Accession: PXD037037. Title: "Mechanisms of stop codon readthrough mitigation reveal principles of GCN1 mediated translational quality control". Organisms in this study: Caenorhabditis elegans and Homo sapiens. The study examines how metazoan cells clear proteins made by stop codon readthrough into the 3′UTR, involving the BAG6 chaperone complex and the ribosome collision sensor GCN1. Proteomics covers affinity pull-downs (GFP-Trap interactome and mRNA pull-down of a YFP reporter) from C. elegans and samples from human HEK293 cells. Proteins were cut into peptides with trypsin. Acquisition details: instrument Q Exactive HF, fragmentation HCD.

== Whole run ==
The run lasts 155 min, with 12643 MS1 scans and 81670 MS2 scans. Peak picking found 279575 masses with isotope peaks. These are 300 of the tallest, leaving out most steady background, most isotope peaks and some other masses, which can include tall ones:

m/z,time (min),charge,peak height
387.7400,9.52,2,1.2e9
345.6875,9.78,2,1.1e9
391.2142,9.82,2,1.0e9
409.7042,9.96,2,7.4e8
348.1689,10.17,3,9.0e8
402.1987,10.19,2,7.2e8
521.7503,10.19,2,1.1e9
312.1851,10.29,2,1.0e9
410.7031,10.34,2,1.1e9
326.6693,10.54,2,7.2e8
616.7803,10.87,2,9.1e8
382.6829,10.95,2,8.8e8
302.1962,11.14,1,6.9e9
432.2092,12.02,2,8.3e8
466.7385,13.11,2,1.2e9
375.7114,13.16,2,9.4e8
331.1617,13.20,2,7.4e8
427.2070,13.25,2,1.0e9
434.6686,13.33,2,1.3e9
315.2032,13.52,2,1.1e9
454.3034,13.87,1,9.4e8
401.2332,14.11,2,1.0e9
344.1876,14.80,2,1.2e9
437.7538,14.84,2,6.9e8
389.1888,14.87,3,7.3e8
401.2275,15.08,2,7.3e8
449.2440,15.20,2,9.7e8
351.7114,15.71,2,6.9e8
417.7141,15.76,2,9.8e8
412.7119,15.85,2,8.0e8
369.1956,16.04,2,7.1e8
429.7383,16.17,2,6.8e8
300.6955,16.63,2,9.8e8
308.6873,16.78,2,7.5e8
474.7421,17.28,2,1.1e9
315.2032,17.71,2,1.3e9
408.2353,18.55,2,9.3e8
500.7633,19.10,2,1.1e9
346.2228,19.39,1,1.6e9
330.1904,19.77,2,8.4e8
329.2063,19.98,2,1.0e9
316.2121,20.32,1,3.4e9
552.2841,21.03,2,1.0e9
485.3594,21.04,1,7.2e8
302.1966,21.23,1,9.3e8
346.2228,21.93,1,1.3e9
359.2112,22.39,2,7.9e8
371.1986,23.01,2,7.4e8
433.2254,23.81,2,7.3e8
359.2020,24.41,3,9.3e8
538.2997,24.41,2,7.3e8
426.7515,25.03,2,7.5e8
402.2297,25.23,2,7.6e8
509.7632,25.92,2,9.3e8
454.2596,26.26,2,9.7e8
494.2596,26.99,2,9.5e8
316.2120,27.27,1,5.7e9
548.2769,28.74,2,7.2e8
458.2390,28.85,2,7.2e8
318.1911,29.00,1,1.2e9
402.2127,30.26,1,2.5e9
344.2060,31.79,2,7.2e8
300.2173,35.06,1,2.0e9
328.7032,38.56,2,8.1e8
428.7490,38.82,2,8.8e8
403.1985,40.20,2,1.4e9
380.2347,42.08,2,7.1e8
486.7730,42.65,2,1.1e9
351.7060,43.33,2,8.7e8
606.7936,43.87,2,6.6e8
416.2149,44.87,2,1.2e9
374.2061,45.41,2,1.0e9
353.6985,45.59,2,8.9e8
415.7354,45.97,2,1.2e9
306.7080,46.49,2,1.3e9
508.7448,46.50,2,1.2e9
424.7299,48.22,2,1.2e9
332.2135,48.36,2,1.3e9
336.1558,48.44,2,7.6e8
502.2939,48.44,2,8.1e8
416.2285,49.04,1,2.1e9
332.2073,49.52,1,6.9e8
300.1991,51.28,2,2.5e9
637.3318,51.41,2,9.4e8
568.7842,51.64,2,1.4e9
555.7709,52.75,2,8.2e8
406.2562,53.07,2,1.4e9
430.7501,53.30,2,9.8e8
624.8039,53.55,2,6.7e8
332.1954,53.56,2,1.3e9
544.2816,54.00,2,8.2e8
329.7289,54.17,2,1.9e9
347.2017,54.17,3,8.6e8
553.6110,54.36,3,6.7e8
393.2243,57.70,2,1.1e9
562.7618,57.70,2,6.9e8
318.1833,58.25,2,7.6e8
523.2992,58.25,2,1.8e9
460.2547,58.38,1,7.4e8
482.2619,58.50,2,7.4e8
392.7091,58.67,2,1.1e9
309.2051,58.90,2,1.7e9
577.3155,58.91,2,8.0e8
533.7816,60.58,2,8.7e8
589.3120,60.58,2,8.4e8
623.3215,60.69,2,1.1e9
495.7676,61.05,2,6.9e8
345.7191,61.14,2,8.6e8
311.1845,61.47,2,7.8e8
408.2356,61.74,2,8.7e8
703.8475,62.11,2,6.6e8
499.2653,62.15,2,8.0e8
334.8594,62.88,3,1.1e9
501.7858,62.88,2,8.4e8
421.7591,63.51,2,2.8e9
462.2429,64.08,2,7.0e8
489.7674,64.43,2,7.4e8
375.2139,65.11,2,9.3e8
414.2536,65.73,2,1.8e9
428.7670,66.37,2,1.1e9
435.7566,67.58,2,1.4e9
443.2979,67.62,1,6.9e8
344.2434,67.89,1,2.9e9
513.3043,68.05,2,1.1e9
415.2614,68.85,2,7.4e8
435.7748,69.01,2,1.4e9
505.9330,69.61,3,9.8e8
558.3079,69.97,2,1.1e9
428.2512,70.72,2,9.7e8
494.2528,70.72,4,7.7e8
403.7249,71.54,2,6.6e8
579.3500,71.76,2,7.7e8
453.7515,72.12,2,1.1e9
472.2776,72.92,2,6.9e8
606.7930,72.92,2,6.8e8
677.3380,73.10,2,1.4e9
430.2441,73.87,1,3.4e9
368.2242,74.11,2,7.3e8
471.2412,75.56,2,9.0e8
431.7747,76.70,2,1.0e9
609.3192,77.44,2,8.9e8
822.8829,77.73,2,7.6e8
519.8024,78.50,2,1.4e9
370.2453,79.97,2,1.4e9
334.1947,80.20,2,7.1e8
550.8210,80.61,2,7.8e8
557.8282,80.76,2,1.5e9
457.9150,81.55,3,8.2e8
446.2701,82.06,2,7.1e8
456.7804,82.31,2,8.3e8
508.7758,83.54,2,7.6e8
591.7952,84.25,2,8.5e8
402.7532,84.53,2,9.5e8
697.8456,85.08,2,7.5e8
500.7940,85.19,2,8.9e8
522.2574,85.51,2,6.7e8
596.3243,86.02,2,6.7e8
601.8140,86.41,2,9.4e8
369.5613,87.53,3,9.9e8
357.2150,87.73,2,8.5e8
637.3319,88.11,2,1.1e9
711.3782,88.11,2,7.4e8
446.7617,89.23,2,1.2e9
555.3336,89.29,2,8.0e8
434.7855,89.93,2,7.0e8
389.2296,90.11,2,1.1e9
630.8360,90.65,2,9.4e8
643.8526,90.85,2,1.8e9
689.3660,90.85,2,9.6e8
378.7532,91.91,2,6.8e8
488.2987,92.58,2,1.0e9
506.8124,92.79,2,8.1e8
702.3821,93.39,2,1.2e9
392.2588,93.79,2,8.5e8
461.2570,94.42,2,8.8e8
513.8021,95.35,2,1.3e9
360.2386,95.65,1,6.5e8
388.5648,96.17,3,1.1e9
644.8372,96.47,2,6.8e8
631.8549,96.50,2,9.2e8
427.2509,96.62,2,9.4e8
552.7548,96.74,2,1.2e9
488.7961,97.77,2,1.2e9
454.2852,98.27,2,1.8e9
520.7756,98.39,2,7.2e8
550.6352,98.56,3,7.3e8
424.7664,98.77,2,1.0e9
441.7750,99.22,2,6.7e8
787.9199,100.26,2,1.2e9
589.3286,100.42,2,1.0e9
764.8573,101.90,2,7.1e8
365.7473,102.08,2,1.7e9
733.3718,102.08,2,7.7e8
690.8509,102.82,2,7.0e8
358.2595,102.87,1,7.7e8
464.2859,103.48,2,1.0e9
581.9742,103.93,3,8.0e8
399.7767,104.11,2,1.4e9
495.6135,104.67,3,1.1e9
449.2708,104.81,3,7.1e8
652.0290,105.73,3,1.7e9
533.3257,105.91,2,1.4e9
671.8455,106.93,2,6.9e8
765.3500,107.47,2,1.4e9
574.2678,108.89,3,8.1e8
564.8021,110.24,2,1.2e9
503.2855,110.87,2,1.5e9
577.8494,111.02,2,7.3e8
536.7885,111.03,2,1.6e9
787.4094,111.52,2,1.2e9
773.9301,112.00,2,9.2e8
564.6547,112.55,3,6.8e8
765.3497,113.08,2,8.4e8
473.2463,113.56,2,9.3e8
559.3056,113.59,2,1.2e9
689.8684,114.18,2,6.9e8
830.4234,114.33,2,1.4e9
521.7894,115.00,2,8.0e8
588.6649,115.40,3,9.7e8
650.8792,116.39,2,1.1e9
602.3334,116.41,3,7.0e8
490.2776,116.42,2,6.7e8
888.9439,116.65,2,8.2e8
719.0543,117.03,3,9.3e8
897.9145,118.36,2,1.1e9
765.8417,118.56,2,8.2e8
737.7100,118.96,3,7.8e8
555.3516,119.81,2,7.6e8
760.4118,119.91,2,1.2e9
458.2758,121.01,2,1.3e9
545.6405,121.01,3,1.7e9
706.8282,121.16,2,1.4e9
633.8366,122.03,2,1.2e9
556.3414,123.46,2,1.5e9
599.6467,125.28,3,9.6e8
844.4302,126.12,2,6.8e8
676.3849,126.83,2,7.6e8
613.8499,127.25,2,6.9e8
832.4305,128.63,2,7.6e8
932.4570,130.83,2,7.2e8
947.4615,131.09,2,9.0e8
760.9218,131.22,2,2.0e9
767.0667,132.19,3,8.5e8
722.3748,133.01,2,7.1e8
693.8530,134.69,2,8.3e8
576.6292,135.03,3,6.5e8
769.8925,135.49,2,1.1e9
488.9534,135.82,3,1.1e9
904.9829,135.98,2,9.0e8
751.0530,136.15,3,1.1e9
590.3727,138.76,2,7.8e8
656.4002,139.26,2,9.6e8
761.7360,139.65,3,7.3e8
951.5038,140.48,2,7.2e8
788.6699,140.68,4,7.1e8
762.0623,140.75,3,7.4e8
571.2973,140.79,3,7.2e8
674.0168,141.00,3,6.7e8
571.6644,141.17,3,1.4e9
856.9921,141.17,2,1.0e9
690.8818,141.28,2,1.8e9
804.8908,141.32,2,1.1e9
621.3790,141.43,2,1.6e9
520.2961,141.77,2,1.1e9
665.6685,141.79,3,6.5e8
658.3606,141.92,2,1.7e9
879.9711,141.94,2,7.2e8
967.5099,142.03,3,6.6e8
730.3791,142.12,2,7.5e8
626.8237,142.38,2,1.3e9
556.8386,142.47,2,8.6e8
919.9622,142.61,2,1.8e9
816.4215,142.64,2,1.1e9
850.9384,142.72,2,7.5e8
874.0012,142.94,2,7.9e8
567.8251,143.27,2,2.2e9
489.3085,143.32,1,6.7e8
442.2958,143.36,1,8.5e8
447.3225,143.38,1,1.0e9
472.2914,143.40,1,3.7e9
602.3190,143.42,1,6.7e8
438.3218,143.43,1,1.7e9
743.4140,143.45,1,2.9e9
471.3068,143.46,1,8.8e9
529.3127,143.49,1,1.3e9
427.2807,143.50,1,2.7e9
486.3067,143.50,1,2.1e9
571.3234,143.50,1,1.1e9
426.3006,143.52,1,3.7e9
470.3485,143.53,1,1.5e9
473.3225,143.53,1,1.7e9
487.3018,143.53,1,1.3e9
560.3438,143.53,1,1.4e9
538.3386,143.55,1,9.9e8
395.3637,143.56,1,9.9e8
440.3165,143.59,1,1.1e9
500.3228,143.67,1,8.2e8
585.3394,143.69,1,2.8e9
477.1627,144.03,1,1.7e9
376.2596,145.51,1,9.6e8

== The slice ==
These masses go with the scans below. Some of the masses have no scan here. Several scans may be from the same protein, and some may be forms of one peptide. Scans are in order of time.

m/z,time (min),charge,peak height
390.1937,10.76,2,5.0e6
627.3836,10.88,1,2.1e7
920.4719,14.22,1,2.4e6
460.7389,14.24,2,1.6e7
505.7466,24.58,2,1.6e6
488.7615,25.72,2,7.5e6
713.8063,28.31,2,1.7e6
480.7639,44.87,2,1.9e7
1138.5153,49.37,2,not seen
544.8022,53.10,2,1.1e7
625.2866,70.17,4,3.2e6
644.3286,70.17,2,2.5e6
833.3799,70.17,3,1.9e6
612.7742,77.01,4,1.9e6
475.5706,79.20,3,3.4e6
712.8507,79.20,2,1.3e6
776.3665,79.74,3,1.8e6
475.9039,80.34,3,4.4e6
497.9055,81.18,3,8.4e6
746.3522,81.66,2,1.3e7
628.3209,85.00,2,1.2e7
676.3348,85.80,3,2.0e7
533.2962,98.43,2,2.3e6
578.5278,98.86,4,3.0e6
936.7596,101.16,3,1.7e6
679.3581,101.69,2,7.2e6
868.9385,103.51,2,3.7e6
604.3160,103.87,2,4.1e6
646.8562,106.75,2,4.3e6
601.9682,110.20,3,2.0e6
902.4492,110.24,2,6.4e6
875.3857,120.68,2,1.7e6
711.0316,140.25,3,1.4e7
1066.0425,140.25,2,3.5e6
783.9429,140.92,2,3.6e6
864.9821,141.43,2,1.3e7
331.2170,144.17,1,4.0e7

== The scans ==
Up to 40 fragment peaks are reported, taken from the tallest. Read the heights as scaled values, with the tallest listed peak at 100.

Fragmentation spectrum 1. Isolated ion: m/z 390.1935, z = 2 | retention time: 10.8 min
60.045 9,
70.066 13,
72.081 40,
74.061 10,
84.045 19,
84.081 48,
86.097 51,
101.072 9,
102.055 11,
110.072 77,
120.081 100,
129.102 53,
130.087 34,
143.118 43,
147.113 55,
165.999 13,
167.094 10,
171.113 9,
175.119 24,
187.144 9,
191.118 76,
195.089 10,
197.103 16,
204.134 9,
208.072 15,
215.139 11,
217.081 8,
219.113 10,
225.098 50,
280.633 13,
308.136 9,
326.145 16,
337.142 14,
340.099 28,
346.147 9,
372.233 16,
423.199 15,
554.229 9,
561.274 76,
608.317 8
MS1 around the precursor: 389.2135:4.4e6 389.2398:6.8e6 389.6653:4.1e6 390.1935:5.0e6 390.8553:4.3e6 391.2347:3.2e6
Peak identities:
- 175.119: y1 +R
- 561.274: y6
- 219.113: b2 +AF
- 191.118: a2
- 60.045: imm(S)
- 84.045: imm(Q-17)
- 101.072: imm(Q)
- 120.081: imm(F)
Candidate sequences:
#1 AFGGSGQR | 75%
#2 anything else | 25%

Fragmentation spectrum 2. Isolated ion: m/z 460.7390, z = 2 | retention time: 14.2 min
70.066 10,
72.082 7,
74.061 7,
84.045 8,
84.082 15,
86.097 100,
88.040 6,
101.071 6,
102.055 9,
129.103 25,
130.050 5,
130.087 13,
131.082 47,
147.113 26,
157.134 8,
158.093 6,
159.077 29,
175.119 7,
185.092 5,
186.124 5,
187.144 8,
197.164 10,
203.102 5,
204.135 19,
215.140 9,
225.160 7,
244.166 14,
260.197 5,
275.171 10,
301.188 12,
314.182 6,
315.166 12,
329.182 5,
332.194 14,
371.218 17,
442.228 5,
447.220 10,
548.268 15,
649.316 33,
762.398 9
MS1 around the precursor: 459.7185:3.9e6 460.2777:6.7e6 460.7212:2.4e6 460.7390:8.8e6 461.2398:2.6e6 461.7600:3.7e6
Peak identities:
- 147.113: y1 +K
- 204.135: y2 +G
- 332.194: y3 +Q
- 447.220: y4 +D
- 548.268: y5 +T
- 649.316: y6 +T
- 762.398: y7 +I
- 159.077: b2 +SA
- 129.103: y1-18
- 130.087: y1-17
- 186.124: y2-18
- 314.182: y3-18
- 315.166: y3-17
- 131.082: a2
- 244.166: a3
- 185.092: int. TT-18
- 187.144: int. IT-28
- 203.102: int. TT
- 215.140: int. IT
- 74.061: imm(T)
- 84.045: imm(Q-17)
- 84.082: imm(K-17)
- 86.097: imm(L/I)
- 88.040: imm(D)
- 101.071: imm(Q)
Candidate sequences:
#1 SAITTDQGK | 99%

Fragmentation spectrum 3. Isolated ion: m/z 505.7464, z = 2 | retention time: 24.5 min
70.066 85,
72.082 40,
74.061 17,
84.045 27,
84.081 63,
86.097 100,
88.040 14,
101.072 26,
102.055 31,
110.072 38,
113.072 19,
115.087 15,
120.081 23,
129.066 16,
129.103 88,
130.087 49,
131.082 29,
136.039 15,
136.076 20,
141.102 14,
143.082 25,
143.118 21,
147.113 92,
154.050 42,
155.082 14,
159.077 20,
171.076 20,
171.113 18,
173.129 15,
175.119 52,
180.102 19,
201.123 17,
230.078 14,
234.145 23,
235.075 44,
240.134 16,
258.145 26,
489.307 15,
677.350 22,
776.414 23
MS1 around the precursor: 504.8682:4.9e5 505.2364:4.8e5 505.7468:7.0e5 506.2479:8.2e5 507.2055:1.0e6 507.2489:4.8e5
Peak identities:
- 147.113: y1 +K
- 234.145: y2 +S
- 677.350: y7
- 776.414: y8 +V
- 235.075: b2 +SM[+15.9949]
- 129.103: y1-18
- 130.087: y1-17
- 171.076: b2-64
- 240.134: int. GLS-18
- 258.145: int. GLS
- 72.082: imm(V)
- 84.045: imm(E-18)
- 84.081: imm(K-17)
- 86.097: imm(L/I)
- 102.055: imm(E)
Candidate sequences:
#1 SM[+15.9949]VSEGGLSK | 90%

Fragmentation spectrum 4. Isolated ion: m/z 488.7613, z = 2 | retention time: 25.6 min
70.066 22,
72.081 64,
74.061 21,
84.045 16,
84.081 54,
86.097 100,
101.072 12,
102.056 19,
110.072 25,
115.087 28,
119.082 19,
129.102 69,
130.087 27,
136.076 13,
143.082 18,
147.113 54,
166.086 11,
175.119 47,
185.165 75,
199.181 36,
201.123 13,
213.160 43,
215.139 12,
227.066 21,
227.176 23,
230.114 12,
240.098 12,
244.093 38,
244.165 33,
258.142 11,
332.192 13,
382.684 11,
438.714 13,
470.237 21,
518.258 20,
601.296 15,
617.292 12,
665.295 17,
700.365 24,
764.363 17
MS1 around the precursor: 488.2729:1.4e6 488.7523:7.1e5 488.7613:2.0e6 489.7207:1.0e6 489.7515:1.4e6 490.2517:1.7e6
Peak identities:
- 147.113: y1 +K
- 332.192: y3 +GQ
- 518.258: y5 +GE
- 665.295: y6 +M[+15.9949]
- 764.363: y7 +V
- 382.684: y7^2+
- 213.160: b2 +VL
- 129.102: y1-18
- 130.087: y1-17
- 258.142: y2-17
- 601.296: y6-64
- 700.365: y7-64
- 185.165: a2
- 244.093: int. GEG
- 72.081: imm(V)
- 84.045: imm(E-18)
- 84.081: imm(K-17)
- 86.097: imm(L/I)
- 101.072: imm(Q)
- 102.056: imm(E)
Candidate sequences:
#1 VLVM[+15.9949]GEGQK | 99%

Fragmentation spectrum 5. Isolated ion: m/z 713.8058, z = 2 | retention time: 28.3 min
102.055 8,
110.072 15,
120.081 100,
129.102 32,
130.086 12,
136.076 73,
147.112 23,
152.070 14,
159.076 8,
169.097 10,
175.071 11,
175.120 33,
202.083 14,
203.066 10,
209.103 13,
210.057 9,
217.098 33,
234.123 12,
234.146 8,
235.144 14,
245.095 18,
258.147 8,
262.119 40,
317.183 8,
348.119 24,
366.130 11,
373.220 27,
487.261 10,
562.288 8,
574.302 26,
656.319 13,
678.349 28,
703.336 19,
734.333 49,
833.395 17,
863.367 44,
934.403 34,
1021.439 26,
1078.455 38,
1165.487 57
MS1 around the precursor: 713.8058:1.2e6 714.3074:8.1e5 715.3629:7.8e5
Peak identities:
- 175.120: y1 +R
- 373.220: y3 +PT
- 487.261: y4 +N
- 574.302: y5 +S
- 703.336: y6 +E
- 863.367: y7 +C[+57.0215]
- 934.403: y8 +A
- 1021.439: y9 +S
- 1078.455: y10 +G
- 1165.487: y11 +S
- 262.119: b2 +FN
- 245.095: b2-17
- 234.123: a2
- 159.076: int. SA
- 202.083: int. NS
- 102.055: imm(E)
- 120.081: imm(F)
Candidate sequences:
#1 FNSGSAC[+57.0215]ESNPTR | 99%

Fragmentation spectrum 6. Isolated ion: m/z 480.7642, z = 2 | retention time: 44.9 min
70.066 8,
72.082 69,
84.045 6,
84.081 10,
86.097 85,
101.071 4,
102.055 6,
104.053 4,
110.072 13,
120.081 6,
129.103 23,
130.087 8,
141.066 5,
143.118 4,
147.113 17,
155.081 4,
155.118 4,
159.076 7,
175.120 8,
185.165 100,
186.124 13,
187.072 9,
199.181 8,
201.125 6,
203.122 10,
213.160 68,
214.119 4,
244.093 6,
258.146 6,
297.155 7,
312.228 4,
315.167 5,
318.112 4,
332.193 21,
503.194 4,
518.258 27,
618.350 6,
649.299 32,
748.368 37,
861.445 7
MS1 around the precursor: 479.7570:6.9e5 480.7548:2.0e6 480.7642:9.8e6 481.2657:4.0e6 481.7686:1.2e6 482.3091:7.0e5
Compared with scan 4, this peptide measures about 15.99 Da lighter. Shared peaks include that scan's b2, y1, y3 and y5. Shifted by that mass: that scan's y6 to 649.299, y7 to 748.368.
Peak identities:
- 147.113: y1 +K
- 332.193: y3 +GQ
- 518.258: y5 +GE
- 649.299: y6 +M
- 748.368: y7 +V
- 861.445: y8 +L
- 213.160: b2 +VL
- 312.228: b3 +V
- 129.103: y1-18
- 130.087: y1-17
- 258.146: y2-17
- 315.167: y3-17
- 185.165: a2
- 159.076: int. GE-28
- 187.072: int. GE
- 244.093: int. GEG
- 318.112: int. MGE
- 72.082: imm(V)
- 84.045: imm(E-18)
- 84.081: imm(K-17)
- 86.097: imm(L/I)
- 101.071: imm(Q)
- 102.055: imm(E)
- 104.053: imm(M)
Candidate sequences:
#1 VLVMGEGQK | 99%

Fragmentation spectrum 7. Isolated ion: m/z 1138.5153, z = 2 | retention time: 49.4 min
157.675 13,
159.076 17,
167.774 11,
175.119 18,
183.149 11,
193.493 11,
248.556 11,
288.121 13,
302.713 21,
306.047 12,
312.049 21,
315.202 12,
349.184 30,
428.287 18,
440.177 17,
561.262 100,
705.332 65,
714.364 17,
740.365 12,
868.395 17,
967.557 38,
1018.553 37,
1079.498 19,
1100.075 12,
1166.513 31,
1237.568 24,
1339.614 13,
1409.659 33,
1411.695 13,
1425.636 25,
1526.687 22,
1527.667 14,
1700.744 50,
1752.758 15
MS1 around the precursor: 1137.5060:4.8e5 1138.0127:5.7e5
Peak identities:
- 175.119: y1 +R
- 349.184: y3 +SS
- 561.262: y5 +PD
- 1079.498: y11
- 1166.513: y12 +S
- 1237.568: y13 +A
- 1425.636: y15 +ST
- 1526.687: y16 +T
- 1700.744: y18 +SS
- 159.076: b2 +SA
- 288.121: b3 +E
Candidate sequences:
#1 SAESTVSSTSTASSSASSVPDSSR isolated at M+1 | 90%

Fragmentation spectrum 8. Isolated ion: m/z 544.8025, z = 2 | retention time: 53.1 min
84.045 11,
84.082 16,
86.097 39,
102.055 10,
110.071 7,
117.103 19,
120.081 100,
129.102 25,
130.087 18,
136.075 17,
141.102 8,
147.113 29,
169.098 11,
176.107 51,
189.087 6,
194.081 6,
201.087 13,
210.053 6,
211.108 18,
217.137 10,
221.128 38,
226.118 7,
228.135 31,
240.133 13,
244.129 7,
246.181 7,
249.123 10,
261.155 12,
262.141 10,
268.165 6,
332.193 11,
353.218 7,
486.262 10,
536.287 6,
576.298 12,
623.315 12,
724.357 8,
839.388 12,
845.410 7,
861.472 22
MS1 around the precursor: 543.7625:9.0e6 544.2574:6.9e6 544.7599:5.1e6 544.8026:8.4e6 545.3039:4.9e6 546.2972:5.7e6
Peak identities:
- 147.113: y1 +K
- 262.141: y2 +D
- 576.298: y5 +SNL
- 861.472: y8 +ATI
- 228.135: b2 +VQ
- 129.102: y1-18
- 130.087: y1-17
- 244.129: y2-18
- 486.262: y9-18^2+
- 211.108: b2-17
- 536.287: precursor-17^2+
- 84.045: imm(Q-17)
- 84.082: imm(K-17)
- 86.097: imm(L/I)
Candidate sequences:
#1 VQATISNLDK | 90%

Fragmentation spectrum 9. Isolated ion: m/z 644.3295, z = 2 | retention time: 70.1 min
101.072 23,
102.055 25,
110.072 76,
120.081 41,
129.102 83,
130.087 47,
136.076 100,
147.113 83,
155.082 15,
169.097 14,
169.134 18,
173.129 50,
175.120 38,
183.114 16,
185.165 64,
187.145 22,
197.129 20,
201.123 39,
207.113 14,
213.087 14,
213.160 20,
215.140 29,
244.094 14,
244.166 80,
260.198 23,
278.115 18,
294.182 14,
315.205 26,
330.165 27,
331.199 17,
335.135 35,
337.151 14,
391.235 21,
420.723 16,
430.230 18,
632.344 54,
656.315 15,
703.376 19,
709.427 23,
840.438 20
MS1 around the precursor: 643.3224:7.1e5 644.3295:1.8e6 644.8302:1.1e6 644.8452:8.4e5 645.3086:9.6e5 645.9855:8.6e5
Peak identities:
- 147.113: y1 +K
- 294.182: y2 +F
- 391.235: y3 +P
- 632.344: y6 +PGS
- 703.376: y7 +A
- 840.438: y8 +H
- 420.723: y8^2+
- 278.115: b2 +YN
- 335.135: b3 +G
- 656.315: b6 +IHA
- 129.102: y1-18
- 130.087: y1-17
- 155.082: int. PG
- 169.097: int. AP
- 110.072: imm(H)
- 120.081: imm(F)
- 136.076: imm(Y)
Candidate sequences:
#1 YNGIHAPGSPFK | 99%

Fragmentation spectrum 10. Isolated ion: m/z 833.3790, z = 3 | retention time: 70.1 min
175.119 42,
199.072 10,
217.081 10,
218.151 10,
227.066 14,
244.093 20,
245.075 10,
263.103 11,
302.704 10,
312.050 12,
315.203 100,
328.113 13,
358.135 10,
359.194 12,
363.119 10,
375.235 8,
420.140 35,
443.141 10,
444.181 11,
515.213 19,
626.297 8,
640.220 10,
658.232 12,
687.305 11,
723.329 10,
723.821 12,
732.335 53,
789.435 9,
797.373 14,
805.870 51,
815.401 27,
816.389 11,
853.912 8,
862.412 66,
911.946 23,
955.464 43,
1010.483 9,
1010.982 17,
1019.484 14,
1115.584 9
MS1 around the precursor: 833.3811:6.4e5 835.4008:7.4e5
Peak identities:
- 175.119: y1 +R
- 732.335: y12^2+
- 805.870: y13^2+ +F
- 862.412: y14^2+ +L
- 911.946: y15^2+ +V
- 955.464: y16^2+ +S
- 1019.484: y17^2+ +Q
- 245.075: b2 +ED
- 723.329: y12-18^2+
- 723.821: y12-17^2+
- 1010.483: y17-18^2+
- 1010.982: y17-17^2+
- 227.066: b2-18
- 328.113: b3-18
- 443.141: b4-18
- 658.232: b6-18
- 217.081: a2
- 244.093: int. DQ
Candidate sequences:
#1 EDTDQSVLFPTVHDEHSDRDR | 90%

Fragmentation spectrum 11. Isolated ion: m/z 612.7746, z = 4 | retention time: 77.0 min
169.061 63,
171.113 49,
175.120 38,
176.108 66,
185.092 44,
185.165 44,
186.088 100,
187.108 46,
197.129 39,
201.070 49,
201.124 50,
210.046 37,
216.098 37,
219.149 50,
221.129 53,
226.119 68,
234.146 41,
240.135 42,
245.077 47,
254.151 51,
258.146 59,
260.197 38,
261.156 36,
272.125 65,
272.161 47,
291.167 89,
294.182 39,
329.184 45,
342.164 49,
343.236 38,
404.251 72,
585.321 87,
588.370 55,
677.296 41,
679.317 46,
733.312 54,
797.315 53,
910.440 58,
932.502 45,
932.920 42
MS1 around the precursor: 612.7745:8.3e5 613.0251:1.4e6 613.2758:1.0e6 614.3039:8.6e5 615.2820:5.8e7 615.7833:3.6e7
Peak identities: none
Candidate sequences: unassigned

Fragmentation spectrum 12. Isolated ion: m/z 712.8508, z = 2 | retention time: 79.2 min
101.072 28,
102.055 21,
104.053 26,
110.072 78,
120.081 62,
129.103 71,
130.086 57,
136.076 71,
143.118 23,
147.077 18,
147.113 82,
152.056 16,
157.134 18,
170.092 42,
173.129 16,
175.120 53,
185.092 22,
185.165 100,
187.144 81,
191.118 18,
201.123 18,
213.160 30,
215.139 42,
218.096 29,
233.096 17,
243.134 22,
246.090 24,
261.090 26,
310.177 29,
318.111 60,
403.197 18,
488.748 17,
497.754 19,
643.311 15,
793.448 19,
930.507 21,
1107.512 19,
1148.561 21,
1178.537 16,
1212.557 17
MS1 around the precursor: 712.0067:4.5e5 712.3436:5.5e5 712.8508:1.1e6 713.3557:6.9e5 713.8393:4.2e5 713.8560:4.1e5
Peak identities:
- 147.113: y1 +K
- 310.177: y2 +Y
- 643.311: y5 +SVM[+15.9949]
- 497.754: y8^2+ +HTL
- 261.090: b2 +ME
- 318.111: b3 +G
- 129.103: y1-18
- 130.086: y1-17
- 793.448: y7-64
- 930.507: y8-64
- 488.748: y8-18^2+
- 233.096: a2
- 102.055: imm(E)
- 104.053: imm(M)
- 110.072: imm(H)
- 136.076: imm(Y)
Candidate sequences:
#1 MEGIHTLSVM[+15.9949]YK | 99%

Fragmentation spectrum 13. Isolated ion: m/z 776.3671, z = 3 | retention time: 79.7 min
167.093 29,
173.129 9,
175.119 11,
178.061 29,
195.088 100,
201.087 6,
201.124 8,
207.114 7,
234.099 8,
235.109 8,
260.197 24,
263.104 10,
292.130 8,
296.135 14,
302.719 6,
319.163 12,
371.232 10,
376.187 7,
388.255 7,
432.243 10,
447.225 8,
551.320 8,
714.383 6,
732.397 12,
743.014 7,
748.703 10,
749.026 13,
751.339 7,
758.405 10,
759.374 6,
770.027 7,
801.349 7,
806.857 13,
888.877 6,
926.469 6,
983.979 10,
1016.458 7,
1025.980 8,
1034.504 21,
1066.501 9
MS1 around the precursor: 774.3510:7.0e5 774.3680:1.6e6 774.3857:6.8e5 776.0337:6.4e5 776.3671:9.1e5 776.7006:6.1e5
Peak identities:
- 260.197: y2 +LK
- 388.255: y3 +Q
- 551.320: y4 +Y
- 714.383: y5 +Y
- 1066.501: y17^2+
- 195.088: b2 +GH
- 296.135: b3 +T
- 806.857: b14^2+
- 371.232: y3-17
- 1034.504: y17-64^2+
- 167.093: a2
- 770.027: precursor-18^3+
- 292.130: int. QY
Candidate sequences:
#1 GHTDDIEM[+15.9949]RDLGQQYYQLK isolated at M+1 | 90%

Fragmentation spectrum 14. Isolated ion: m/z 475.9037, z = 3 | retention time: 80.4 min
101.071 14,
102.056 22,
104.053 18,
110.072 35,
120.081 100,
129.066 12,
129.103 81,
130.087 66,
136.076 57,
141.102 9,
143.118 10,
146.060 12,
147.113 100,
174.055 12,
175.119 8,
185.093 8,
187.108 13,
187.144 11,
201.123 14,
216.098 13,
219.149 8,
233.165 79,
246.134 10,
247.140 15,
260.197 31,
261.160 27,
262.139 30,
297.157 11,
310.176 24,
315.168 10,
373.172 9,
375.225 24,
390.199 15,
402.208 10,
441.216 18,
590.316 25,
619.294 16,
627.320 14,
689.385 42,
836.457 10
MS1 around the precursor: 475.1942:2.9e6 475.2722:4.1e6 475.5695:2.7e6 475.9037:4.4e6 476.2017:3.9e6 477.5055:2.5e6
Peak identities:
- 147.113: y1 +K
- 310.176: y2 +Y
- 441.216: y3 +M
- 627.320: y5 +SV
- 129.103: y1-18
- 130.087: y1-17
- 102.056: imm(E)
- 104.053: imm(M)
- 110.072: imm(H)
- 136.076: imm(Y)
Candidate sequences:
#1 M[+15.9949]EGIHTLSVMYK isolated at M+1 | 65%
#2 MEGIH[+15.9949]TLSVMYK isolated at M+1 | 10%
#3 anything else | 25%

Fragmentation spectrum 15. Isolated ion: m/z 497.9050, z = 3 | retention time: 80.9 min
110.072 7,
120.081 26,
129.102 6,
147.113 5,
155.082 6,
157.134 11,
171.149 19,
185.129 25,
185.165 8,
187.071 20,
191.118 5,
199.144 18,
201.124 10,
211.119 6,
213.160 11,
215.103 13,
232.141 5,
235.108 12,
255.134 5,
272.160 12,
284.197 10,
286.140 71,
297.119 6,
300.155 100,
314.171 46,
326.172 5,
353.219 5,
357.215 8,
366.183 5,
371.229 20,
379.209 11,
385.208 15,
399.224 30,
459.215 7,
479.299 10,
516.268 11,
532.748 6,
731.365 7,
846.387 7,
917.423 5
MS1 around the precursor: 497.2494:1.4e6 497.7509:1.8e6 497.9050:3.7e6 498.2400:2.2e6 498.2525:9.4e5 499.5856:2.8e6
Peak identities:
- 232.141: y2 +GR
- 379.209: y3 +F
- 516.268: y4 +H
- 731.365: y6 +SQ
- 366.183: y6^2+
- 846.387: y7 +D
- 917.423: y8 +A
- 459.215: y8^2+
- 532.748: y9^2+ +F
- 297.119: b3-18
- 110.072: imm(H)
- 120.081: imm(F)
Candidate sequences:
#1 QADIFADSQHFGR | 99%

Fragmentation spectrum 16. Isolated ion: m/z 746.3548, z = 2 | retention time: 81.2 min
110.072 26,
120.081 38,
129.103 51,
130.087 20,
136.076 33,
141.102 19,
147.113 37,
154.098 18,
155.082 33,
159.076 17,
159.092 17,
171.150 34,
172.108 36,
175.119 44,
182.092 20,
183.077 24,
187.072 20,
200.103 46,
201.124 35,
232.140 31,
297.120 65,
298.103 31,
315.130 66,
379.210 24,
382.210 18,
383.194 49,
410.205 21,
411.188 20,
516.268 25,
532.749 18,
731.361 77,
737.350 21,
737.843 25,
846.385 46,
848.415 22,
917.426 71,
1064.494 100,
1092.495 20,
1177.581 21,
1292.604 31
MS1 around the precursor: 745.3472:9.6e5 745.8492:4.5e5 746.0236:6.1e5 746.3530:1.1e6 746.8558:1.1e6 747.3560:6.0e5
The same neutral mass as scan 15, in a different charge state and at about the same time. The peaks in common include that scan's y2, y3, y4, y6, y7, y8 and y9^2+.
Peak identities:
- 175.119: y1 +R
- 232.140: y2 +G
- 379.210: y3 +F
- 516.268: y4 +H
- 731.361: y6 +SQ
- 846.385: y7 +D
- 917.426: y8 +A
- 1064.494: y9 +F
- 532.749: y9^2+
- 1177.581: y10 +I
- 1292.604: y11 +D
- 200.103: b2 +QA
- 315.130: b3 +D
- 182.092: b2-18
- 183.077: b2-17
- 297.120: b3-18
- 298.103: b3-17
- 410.205: b4-18
- 411.188: b4-17
- 172.108: a2
- 737.350: precursor-18^2+
- 737.843: precursor-17^2+
- 159.076: int. AD-28
- 187.072: int. AD
- 110.072: imm(H)
- 120.081: imm(F)
Candidate sequences:
#1 QADIFADSQHFGR | 99%

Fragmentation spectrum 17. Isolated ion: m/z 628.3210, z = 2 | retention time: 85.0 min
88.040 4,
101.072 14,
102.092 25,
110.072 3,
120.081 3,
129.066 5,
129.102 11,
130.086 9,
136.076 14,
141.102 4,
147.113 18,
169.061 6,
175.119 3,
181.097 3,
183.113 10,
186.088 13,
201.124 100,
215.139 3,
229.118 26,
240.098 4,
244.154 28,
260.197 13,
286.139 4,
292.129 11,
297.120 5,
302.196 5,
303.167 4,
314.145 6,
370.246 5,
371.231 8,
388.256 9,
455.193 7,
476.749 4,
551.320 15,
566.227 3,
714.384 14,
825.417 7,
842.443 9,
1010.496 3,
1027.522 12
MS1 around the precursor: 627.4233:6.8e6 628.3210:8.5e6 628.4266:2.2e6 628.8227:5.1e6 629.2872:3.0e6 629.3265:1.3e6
Peak identities:
- 147.113: y1 +K
- 260.197: y2 +L
- 388.256: y3 +Q
- 551.320: y4 +Y
- 714.384: y5 +Y
- 842.443: y6 +Q
- 1027.522: y8 +GQ
- 229.118: b2 +DL
- 286.139: b3 +G
- 129.102: y1-18
- 130.086: y1-17
- 370.246: y3-18
- 371.231: y3-17
- 825.417: y6-17
- 1010.496: y8-17
- 88.040: a1
- 201.124: a2
- 186.088: int. GQ
- 292.129: int. QY
- 314.145: int. GQQ
- 455.193: int. QYY
- 101.072: imm(Q)
- 136.076: imm(Y)
Candidate sequences:
#1 DLGQQYYQLK | 99%

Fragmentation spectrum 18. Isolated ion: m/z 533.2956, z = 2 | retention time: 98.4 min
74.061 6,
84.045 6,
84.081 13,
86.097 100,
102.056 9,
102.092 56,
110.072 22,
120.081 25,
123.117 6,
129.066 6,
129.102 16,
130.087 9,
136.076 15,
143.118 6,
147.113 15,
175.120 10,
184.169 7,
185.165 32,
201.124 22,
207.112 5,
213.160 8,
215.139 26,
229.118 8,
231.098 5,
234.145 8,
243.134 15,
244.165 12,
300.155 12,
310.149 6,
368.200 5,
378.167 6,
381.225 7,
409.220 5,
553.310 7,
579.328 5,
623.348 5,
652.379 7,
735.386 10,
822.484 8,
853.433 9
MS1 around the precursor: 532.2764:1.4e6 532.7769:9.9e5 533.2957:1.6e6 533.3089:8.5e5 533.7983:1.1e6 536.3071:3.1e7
Peak identities:
- 147.113: y1 +K
- 234.145: y2 +S
- 623.348: y5 +FLE
- 853.433: y7 +TE
- 213.160: b2 +LV
- 129.102: y1-18
- 130.087: y1-17
- 185.165: a2
- 378.167: int. TEF
- 74.061: imm(T)
- 84.045: imm(E-18)
- 84.081: imm(K-17)
- 86.097: imm(L/I)
- 102.056: imm(E)
- 120.081: imm(F)
Candidate sequences:
#1 LVTEFLESK | 98%

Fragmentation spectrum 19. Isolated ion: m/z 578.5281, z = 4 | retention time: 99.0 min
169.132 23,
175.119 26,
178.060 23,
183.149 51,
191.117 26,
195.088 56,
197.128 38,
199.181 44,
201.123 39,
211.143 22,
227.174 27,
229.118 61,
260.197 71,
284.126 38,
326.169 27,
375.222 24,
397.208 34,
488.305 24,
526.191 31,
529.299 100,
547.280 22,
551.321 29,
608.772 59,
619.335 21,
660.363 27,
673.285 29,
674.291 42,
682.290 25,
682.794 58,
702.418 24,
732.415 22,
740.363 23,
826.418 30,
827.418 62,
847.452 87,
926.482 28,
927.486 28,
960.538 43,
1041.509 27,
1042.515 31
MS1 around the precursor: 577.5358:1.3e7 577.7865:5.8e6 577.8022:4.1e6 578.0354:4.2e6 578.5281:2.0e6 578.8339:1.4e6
Peak identities:
- 260.197: y2 +LK
- 551.321: y4 +YQ
- 195.088: b2 +GH
- 526.191: b5 +TDD
- 827.418: y13-18^2+
Candidate sequences:
#1 GHTDDIEMRDLGQQYYQLK isolated at M+1 | 60%
#2 anything else | 40%

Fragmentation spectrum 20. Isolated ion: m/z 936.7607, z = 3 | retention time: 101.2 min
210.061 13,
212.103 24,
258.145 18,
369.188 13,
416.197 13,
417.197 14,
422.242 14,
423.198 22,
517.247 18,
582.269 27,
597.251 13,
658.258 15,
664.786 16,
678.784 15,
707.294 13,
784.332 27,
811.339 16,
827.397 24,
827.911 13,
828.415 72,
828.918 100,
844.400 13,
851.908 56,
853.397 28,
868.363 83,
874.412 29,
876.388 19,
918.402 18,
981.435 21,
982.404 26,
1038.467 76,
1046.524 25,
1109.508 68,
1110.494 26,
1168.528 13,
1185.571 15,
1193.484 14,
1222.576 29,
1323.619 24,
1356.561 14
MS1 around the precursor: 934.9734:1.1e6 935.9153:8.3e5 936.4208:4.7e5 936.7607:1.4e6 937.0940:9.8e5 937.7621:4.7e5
Peak identities:
- 422.242: y3 +FQK
- 582.269: y4 +C[+57.0215]
- 811.339: y6 +ND
- 868.363: y7 +G
- 981.435: y8 +I
- 1038.467: y9 +G
- 1109.508: y10 +A
- 1222.576: y11 +L
- 1323.619: y12 +T
- 982.404: b11
- 1193.484: b13 +PN
- 597.251: b13^2+
- 1356.561: b14 +Y
- 678.784: b14^2+
- 258.145: y2-17
- 784.332: b16-18^2+
- 876.388: b18-18^2+
- 212.103: int. PN
Candidate sequences:
#1 AGGP[+15.9949]GMAATHDPNYQTLAGIGNDC[+57.0215]FQK isolated at M+1 | 60%
#2 AGGPGM[+15.9949]AATHDPNYQTLAGIGNDC[+57.0215]FQK isolated at M+1 | 25%
#3 anything else | 15%

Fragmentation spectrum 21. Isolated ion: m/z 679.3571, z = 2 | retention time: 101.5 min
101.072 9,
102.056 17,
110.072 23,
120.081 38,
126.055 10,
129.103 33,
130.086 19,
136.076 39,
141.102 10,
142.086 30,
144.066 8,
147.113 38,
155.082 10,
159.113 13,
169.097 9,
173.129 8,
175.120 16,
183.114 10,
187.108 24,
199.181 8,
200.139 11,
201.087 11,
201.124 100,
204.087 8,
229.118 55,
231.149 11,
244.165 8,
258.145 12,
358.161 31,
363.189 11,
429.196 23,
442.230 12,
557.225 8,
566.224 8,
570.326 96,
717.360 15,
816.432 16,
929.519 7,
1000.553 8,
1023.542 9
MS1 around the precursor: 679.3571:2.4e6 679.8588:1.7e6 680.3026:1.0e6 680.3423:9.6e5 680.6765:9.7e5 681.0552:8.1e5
Peak identities:
- 147.113: y1 +K
- 570.326: y5
- 717.360: y6 +M[+15.9949]
- 816.432: y7 +V
- 929.519: y8 +I
- 1000.553: y9 +A
- 229.118: b2 +DL
- 358.161: b3 +E
- 429.196: b4 +A
- 129.103: y1-18
- 130.086: y1-17
- 258.145: y2-17
- 201.124: a2
- 201.087: int. EA
- 101.072: imm(Q)
- 102.056: imm(E)
Candidate sequences:
#1 DLEAIVM[+15.9949]PPTQK | 99%

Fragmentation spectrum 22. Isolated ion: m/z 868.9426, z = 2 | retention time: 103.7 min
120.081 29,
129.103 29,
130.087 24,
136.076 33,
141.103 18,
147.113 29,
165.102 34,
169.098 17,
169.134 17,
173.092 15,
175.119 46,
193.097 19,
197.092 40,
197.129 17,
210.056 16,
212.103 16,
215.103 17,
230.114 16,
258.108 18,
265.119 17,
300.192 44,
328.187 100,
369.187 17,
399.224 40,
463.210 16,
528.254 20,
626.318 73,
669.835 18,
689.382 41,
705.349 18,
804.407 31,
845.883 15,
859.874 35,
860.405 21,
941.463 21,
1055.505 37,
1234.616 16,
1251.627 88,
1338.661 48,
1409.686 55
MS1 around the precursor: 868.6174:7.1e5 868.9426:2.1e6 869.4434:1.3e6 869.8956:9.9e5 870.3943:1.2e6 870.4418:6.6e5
Peak identities:
- 175.119: y1 +R
- 463.210: y3 +C[+57.0215]Q
- 689.382: y5 +II
- 804.407: y6 +D
- 941.463: y7 +H
- 1055.505: y8 +N
- 528.254: y8^2+
- 1251.627: y10 +PV
- 626.318: y10^2+
- 1338.661: y11 +S
- 669.835: y11^2+
- 1409.686: y12 +A
- 705.349: y12^2+
- 215.103: b2 +[+42.0106]-TA
- 328.187: b3 +I
- 399.224: b4 +A
- 197.092: b2-18
- 300.192: a3
- 169.134: int. PV-28
- 197.129: int. PV
Candidate sequences:
#1 [+42.0106]-TAIASPVNHDIIC[+57.0215]QR | 99%

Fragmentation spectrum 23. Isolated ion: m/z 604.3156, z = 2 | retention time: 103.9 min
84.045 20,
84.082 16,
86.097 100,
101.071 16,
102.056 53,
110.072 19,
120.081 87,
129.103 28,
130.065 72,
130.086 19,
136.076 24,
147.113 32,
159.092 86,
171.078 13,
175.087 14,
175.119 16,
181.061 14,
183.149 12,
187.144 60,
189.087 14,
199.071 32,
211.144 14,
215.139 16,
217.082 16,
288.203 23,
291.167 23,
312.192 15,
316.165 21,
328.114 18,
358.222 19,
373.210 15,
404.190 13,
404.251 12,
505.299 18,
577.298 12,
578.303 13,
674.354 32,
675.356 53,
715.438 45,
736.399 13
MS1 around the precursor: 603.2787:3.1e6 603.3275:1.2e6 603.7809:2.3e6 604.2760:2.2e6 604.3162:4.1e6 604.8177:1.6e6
Peak identities:
- 147.113: y1 +K
- 291.167: y3 +SG
- 404.251: y4 +I
- 505.299: y5 +T
- 715.438: y7 +PL
- 358.222: y7^2+
- 217.082: b2 +ES
- 129.103: y1-18
- 130.086: y1-17
- 199.071: b2-18
- 328.114: b3-18
- 102.056: a1
- 189.087: a2
- 183.149: int. PL-28
- 187.144: int. LT-28
- 211.144: int. PL
- 215.139: int. LT
- 312.192: int. PLT
- 84.045: imm(E-18)
- 84.082: imm(K-17)
- 86.097: imm(L/I)
- 120.081: imm(F)
Candidate sequences:
#1 ESEFPLTISGK | 99%

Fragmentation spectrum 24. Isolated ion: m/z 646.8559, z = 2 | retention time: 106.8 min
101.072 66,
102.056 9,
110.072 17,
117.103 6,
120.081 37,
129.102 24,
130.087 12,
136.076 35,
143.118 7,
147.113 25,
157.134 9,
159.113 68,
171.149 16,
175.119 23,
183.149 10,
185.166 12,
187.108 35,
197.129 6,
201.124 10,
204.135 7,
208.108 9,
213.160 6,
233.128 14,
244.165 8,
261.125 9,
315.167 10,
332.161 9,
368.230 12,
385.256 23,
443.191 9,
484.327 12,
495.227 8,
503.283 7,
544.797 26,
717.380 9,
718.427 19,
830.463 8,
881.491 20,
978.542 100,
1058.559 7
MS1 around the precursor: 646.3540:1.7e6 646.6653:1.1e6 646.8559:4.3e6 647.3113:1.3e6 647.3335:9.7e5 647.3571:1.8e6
Peak identities:
- 175.119: y1 +R
- 385.256: y3 +PL
- 484.327: y4 +V
- 718.427: y6 +AY
- 881.491: y7 +Y
- 978.542: y8 +P
- 187.108: b2 +SV
- 315.167: b3 +Q
- 368.230: y3-17
- 159.113: a2
- 197.129: int. VP
- 233.128: int. PY-28
- 261.125: int. PY
- 332.161: int. PYA
- 495.227: int. PYAY
- 101.072: imm(Q)
- 136.076: imm(Y)
Candidate sequences:
#1 SVQPYAYVPLR | 99%

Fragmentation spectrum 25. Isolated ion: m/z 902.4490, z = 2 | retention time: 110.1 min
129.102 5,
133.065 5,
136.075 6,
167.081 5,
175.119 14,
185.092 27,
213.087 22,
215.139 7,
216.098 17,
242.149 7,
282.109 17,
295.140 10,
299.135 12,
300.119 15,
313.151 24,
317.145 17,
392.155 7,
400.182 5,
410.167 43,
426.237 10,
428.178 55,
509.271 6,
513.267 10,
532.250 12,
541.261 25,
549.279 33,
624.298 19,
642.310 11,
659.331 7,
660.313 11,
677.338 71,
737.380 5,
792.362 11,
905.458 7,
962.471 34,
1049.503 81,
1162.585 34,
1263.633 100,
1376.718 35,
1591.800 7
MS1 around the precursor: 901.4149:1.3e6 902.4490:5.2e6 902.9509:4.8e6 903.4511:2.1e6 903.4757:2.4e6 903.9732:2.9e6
Peak identities:
- 175.119: y1 +R
- 549.279: y4 +PNY
- 677.338: y5 +Q
- 792.362: y6 +D
- 962.471: y8 +GL
- 1049.503: y9 +S
- 1162.585: y10 +I
- 1263.633: y11 +T
- 1376.718: y12 +I
- 1591.800: y14 +SQ
- 213.087: b2 +DP
- 300.119: b3 +S
- 428.178: b4 +Q
- 541.261: b5 +I
- 642.310: b6 +T
- 532.250: y4-17
- 660.313: y5-17
- 282.109: b3-18
- 410.167: b4-18
- 624.298: b6-18
- 737.380: b7-18
- 185.092: a2
- 400.182: a4
- 513.267: a5
- 215.139: int. IT
- 216.098: int. SQ
- 242.149: int. QI
- 295.140: int. PSQ-18
- 313.151: int. PSQ
- 426.237: int. PSQI
- 136.075: imm(Y)
Candidate sequences:
#1 DPSQITISGLDQPNYR | 99%

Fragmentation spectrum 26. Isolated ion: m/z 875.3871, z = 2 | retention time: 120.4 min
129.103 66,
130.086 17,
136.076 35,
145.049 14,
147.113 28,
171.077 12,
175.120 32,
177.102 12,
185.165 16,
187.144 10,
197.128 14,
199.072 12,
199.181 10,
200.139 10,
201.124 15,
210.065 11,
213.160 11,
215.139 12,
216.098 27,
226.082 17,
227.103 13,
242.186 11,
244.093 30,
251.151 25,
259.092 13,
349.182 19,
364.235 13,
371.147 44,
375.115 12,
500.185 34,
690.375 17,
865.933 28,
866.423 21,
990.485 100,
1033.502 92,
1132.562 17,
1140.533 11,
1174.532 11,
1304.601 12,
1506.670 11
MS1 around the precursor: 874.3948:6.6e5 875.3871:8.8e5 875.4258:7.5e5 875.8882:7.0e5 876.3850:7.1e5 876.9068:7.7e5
Peak identities:
- 175.120: y1 +R
- 349.182: y3 +SS
- 690.375: y6 +LLD
- 1033.502: y9 +PMD
- 1132.562: y10 +V
- 1304.601: y12 +GD
- 1506.670: y14 +SD
- 244.093: b2 +NE
- 226.082: b2-18
- 216.098: a2
- 375.115: int. SDGD
Candidate sequences:
#1 NESDGDVPMDLLDSSR | 90%

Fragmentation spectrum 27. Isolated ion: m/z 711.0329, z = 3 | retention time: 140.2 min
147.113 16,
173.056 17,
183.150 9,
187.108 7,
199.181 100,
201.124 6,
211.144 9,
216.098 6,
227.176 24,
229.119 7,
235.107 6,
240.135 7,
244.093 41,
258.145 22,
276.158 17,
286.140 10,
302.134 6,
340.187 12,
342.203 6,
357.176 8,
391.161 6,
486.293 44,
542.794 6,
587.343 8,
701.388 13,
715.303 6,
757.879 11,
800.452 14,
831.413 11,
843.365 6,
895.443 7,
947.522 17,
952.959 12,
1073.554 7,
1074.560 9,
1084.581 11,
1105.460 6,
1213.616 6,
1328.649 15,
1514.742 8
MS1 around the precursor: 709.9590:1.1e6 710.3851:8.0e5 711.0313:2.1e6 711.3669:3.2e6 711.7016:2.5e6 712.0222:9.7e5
Peak identities:
- 147.113: y1 +K
- 276.158: y2 +E
- 486.293: y4 +PL
- 587.343: y5 +T
- 701.388: y6 +N
- 800.452: y7 +V
- 947.522: y8 +F
- 1084.581: y9 +H
- 542.794: y9^2+
- 1213.616: y10 +E
- 1328.649: y11 +D
- 1514.742: y13 +SV
- 757.879: y13^2+
- 831.413: y14^2+ +F
- 895.443: y16^2+ +GA
- 952.959: y17^2+ +D
- 227.176: b2 +LL
- 342.203: b3 +D
- 258.145: y2-18
- 199.181: a2
- 173.056: int. DG
- 183.150: int. PL-28
- 187.108: int. SV
- 201.124: int. LD-28
- 211.144: int. PL
- 216.098: int. NT
- 229.119: int. LD
- 235.107: int. FS
- 244.093: int. DGA
- 286.140: int. LDG
- 302.134: int. SVD
- 340.187: int. PLE
- 357.176: int. LDGA
- 391.161: int. DGAF
Candidate sequences:
#1 LLDGAFSVDEHFVNTPLEK | 99%

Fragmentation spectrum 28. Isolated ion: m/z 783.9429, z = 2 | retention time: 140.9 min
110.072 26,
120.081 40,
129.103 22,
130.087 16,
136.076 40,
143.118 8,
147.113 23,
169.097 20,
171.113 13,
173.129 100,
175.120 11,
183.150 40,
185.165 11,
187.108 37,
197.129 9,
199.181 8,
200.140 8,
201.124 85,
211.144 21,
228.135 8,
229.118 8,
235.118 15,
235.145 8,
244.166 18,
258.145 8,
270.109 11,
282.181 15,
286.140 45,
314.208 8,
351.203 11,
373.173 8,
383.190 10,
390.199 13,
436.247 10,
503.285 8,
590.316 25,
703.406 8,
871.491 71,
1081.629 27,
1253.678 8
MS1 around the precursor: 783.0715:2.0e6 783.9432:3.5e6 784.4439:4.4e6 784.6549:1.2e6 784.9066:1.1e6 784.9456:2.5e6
Peak identities:
- 147.113: y1 +K
- 390.199: y3 +NE
- 503.285: y4 +L
- 590.316: y5 +S
- 703.406: y6 +I
- 871.491: y8 +PA
- 436.247: y8^2+
- 1081.629: y10 +PI
- 1253.678: y12 +GD
- 201.124: b2 +SI
- 314.208: b3 +I
- 129.103: y1-18
- 130.087: y1-17
- 258.145: y2-18
- 373.173: y3-17
- 173.129: a2
- 143.118: int. IG-28
- 169.097: int. PA
- 171.113: int. IG
- 183.150: int. PI-28
- 200.140: int. LN-28
- 211.144: int. PI
- 228.135: int. LN
- 270.109: int. GDP
- 282.181: int. IPA
- 286.140: int. IGD
Candidate sequences:
#1 SIIGDPIPAISLNEK | 99%

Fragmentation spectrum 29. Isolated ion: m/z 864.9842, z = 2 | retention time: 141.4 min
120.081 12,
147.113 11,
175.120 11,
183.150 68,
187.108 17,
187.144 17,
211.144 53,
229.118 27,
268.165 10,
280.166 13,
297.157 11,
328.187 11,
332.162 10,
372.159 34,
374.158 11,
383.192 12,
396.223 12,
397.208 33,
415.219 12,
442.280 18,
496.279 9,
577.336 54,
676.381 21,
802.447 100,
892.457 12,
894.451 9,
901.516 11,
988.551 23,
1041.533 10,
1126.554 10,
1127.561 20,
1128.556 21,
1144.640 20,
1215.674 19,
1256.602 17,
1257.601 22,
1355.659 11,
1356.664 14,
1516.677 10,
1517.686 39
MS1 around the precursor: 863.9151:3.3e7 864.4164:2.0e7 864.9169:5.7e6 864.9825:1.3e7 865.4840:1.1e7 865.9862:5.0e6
Peak identities:
- 147.113: y1 +K
- 577.336: y5
- 802.447: y8 +PGA
- 901.516: y9 +V
- 988.551: y10 +S
- 1144.640: y12 +GV
- 1215.674: y13 +A
- 229.118: b2 +ID
- 328.187: b3 +V
- 415.219: b4 +S
- 397.208: b4-18
- 496.279: b5-18
- 332.162: int. PFS
- 120.081: imm(F)
Candidate sequences:
#1 IDVSVAGVSVPGAPFSVK | 99%

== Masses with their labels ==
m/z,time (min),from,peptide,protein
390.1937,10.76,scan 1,AFGGSGQR (uncertain),"Thioredoxin domain-containing protein (Q9N357), if the peptide is right"
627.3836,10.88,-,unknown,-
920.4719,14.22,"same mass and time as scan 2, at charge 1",SAITTDQGK,Ribosomal L1 domain-containing protein (Q20720)
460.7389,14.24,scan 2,SAITTDQGK,Ribosomal L1 domain-containing protein (Q20720)
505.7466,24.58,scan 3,SM[+15.9949]VSEGGLSK,Ribosomal RNA-processing protein 12-like conserved domain-containing protein (Q965N8)
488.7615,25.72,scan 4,VLVM[+15.9949]GEGQK,fln-1
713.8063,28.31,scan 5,FNSGSAC[+57.0215]ESNPTR,Ribosomal RNA-processing protein 12-like conserved domain-containing protein (Q965N8)
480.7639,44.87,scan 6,VLVMGEGQK,fln-1
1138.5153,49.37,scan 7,SAESTVSSTSTASSSASSVPDSSR isolated at M+1,edc-3
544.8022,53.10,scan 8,VQATISNLDK,fln-1
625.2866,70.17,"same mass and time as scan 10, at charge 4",EDTDQSVLFPTVHDEHSDRDR,Ribosomal L1 domain-containing protein (Q20720)
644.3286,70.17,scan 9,YNGIHAPGSPFK,fln-1
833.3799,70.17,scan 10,EDTDQSVLFPTVHDEHSDRDR,Ribosomal L1 domain-containing protein (Q20720)
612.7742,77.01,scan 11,unknown,-
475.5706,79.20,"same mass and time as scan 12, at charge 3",MEGIHTLSVM[+15.9949]YK,fln-1
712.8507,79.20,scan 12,MEGIHTLSVM[+15.9949]YK,fln-1
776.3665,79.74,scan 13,GHTDDIEM[+15.9949]RDLGQQYYQLK isolated at M+1,fln-1
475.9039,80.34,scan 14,M[+15.9949]EGIHTLSVMYK isolated at M+1 (uncertain),"fln-1, if the peptide is right"
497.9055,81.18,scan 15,QADIFADSQHFGR,mccc-2
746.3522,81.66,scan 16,QADIFADSQHFGR,mccc-2
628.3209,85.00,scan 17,DLGQQYYQLK,fln-1
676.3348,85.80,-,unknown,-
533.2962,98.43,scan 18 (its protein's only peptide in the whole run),LVTEFLESK,orc-2 (rests on one peptide)
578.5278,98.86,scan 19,GHTDDIEMRDLGQQYYQLK isolated at M+1 (uncertain),"fln-1, if the peptide is right"
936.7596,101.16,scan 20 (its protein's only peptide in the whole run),AGGP[+15.9949]GMAATHDPNYQTLAGIGNDC[+57.0215]FQK isolated at M+1 (site uncertain),C03C11.1 (rests on one peptide)
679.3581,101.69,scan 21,DLEAIVM[+15.9949]PPTQK,fln-1
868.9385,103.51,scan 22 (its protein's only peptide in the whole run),[+42.0106]-TAIASPVNHDIIC[+57.0215]QR,EF-hand domain-containing protein (Q20358) (rests on one peptide)
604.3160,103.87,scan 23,ESEFPLTISGK,acs-2
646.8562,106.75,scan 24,SVQPYAYVPLR,Ribosomal RNA-processing protein 12-like conserved domain-containing protein (Q965N8)
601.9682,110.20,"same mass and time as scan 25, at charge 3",DPSQITISGLDQPNYR,fln-1
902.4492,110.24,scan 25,DPSQITISGLDQPNYR,fln-1
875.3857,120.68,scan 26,NESDGDVPMDLLDSSR,Ribosomal RNA-processing protein 12-like conserved domain-containing protein (Q965N8)
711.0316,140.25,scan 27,LLDGAFSVDEHFVNTPLEK,gpi-1
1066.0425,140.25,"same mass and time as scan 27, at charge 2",LLDGAFSVDEHFVNTPLEK,gpi-1
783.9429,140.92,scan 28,SIIGDPIPAISLNEK,edc-3
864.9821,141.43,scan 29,IDVSVAGVSVPGAPFSVK,fln-1
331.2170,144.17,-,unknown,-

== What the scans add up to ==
- Scans 2 and 10: 2 peptides of Ribosomal L1 domain-containing protein (CELE_F53F4.11, Q20720). These scans cover residues 212-220 and 467-487 of its 543 residues.
- Scans 3, 5, 24 and 26: 4 peptides of Ribosomal RNA-processing protein 12-like conserved domain-containing protein (CELE_Y46E12BL.2, Q965N8). These scans cover residues 18-30, 84-93, 1125-1140 and 1296-1306 of its 1334 residues.
- Scans 4, 6, 8, 9, 12, 13, 17, 21, 25 and 29: 9 peptides of Calponin-homology (CH) domain-containing protein (fln-1, U4PBJ9). These scans cover residues 262-271, 716-733, 1024-1039, 1418-1429, 1565-1573, 1799-1817, 1822-1833 and 2117-2128 of its 2259 residues. Scans 14 and 19 may belong here too.
- Scans 7 and 28: 2 peptides of DFDF domain-containing protein (edc-3, Q21740). These scans cover residues 94-117 and 328-342 of its 566 residues.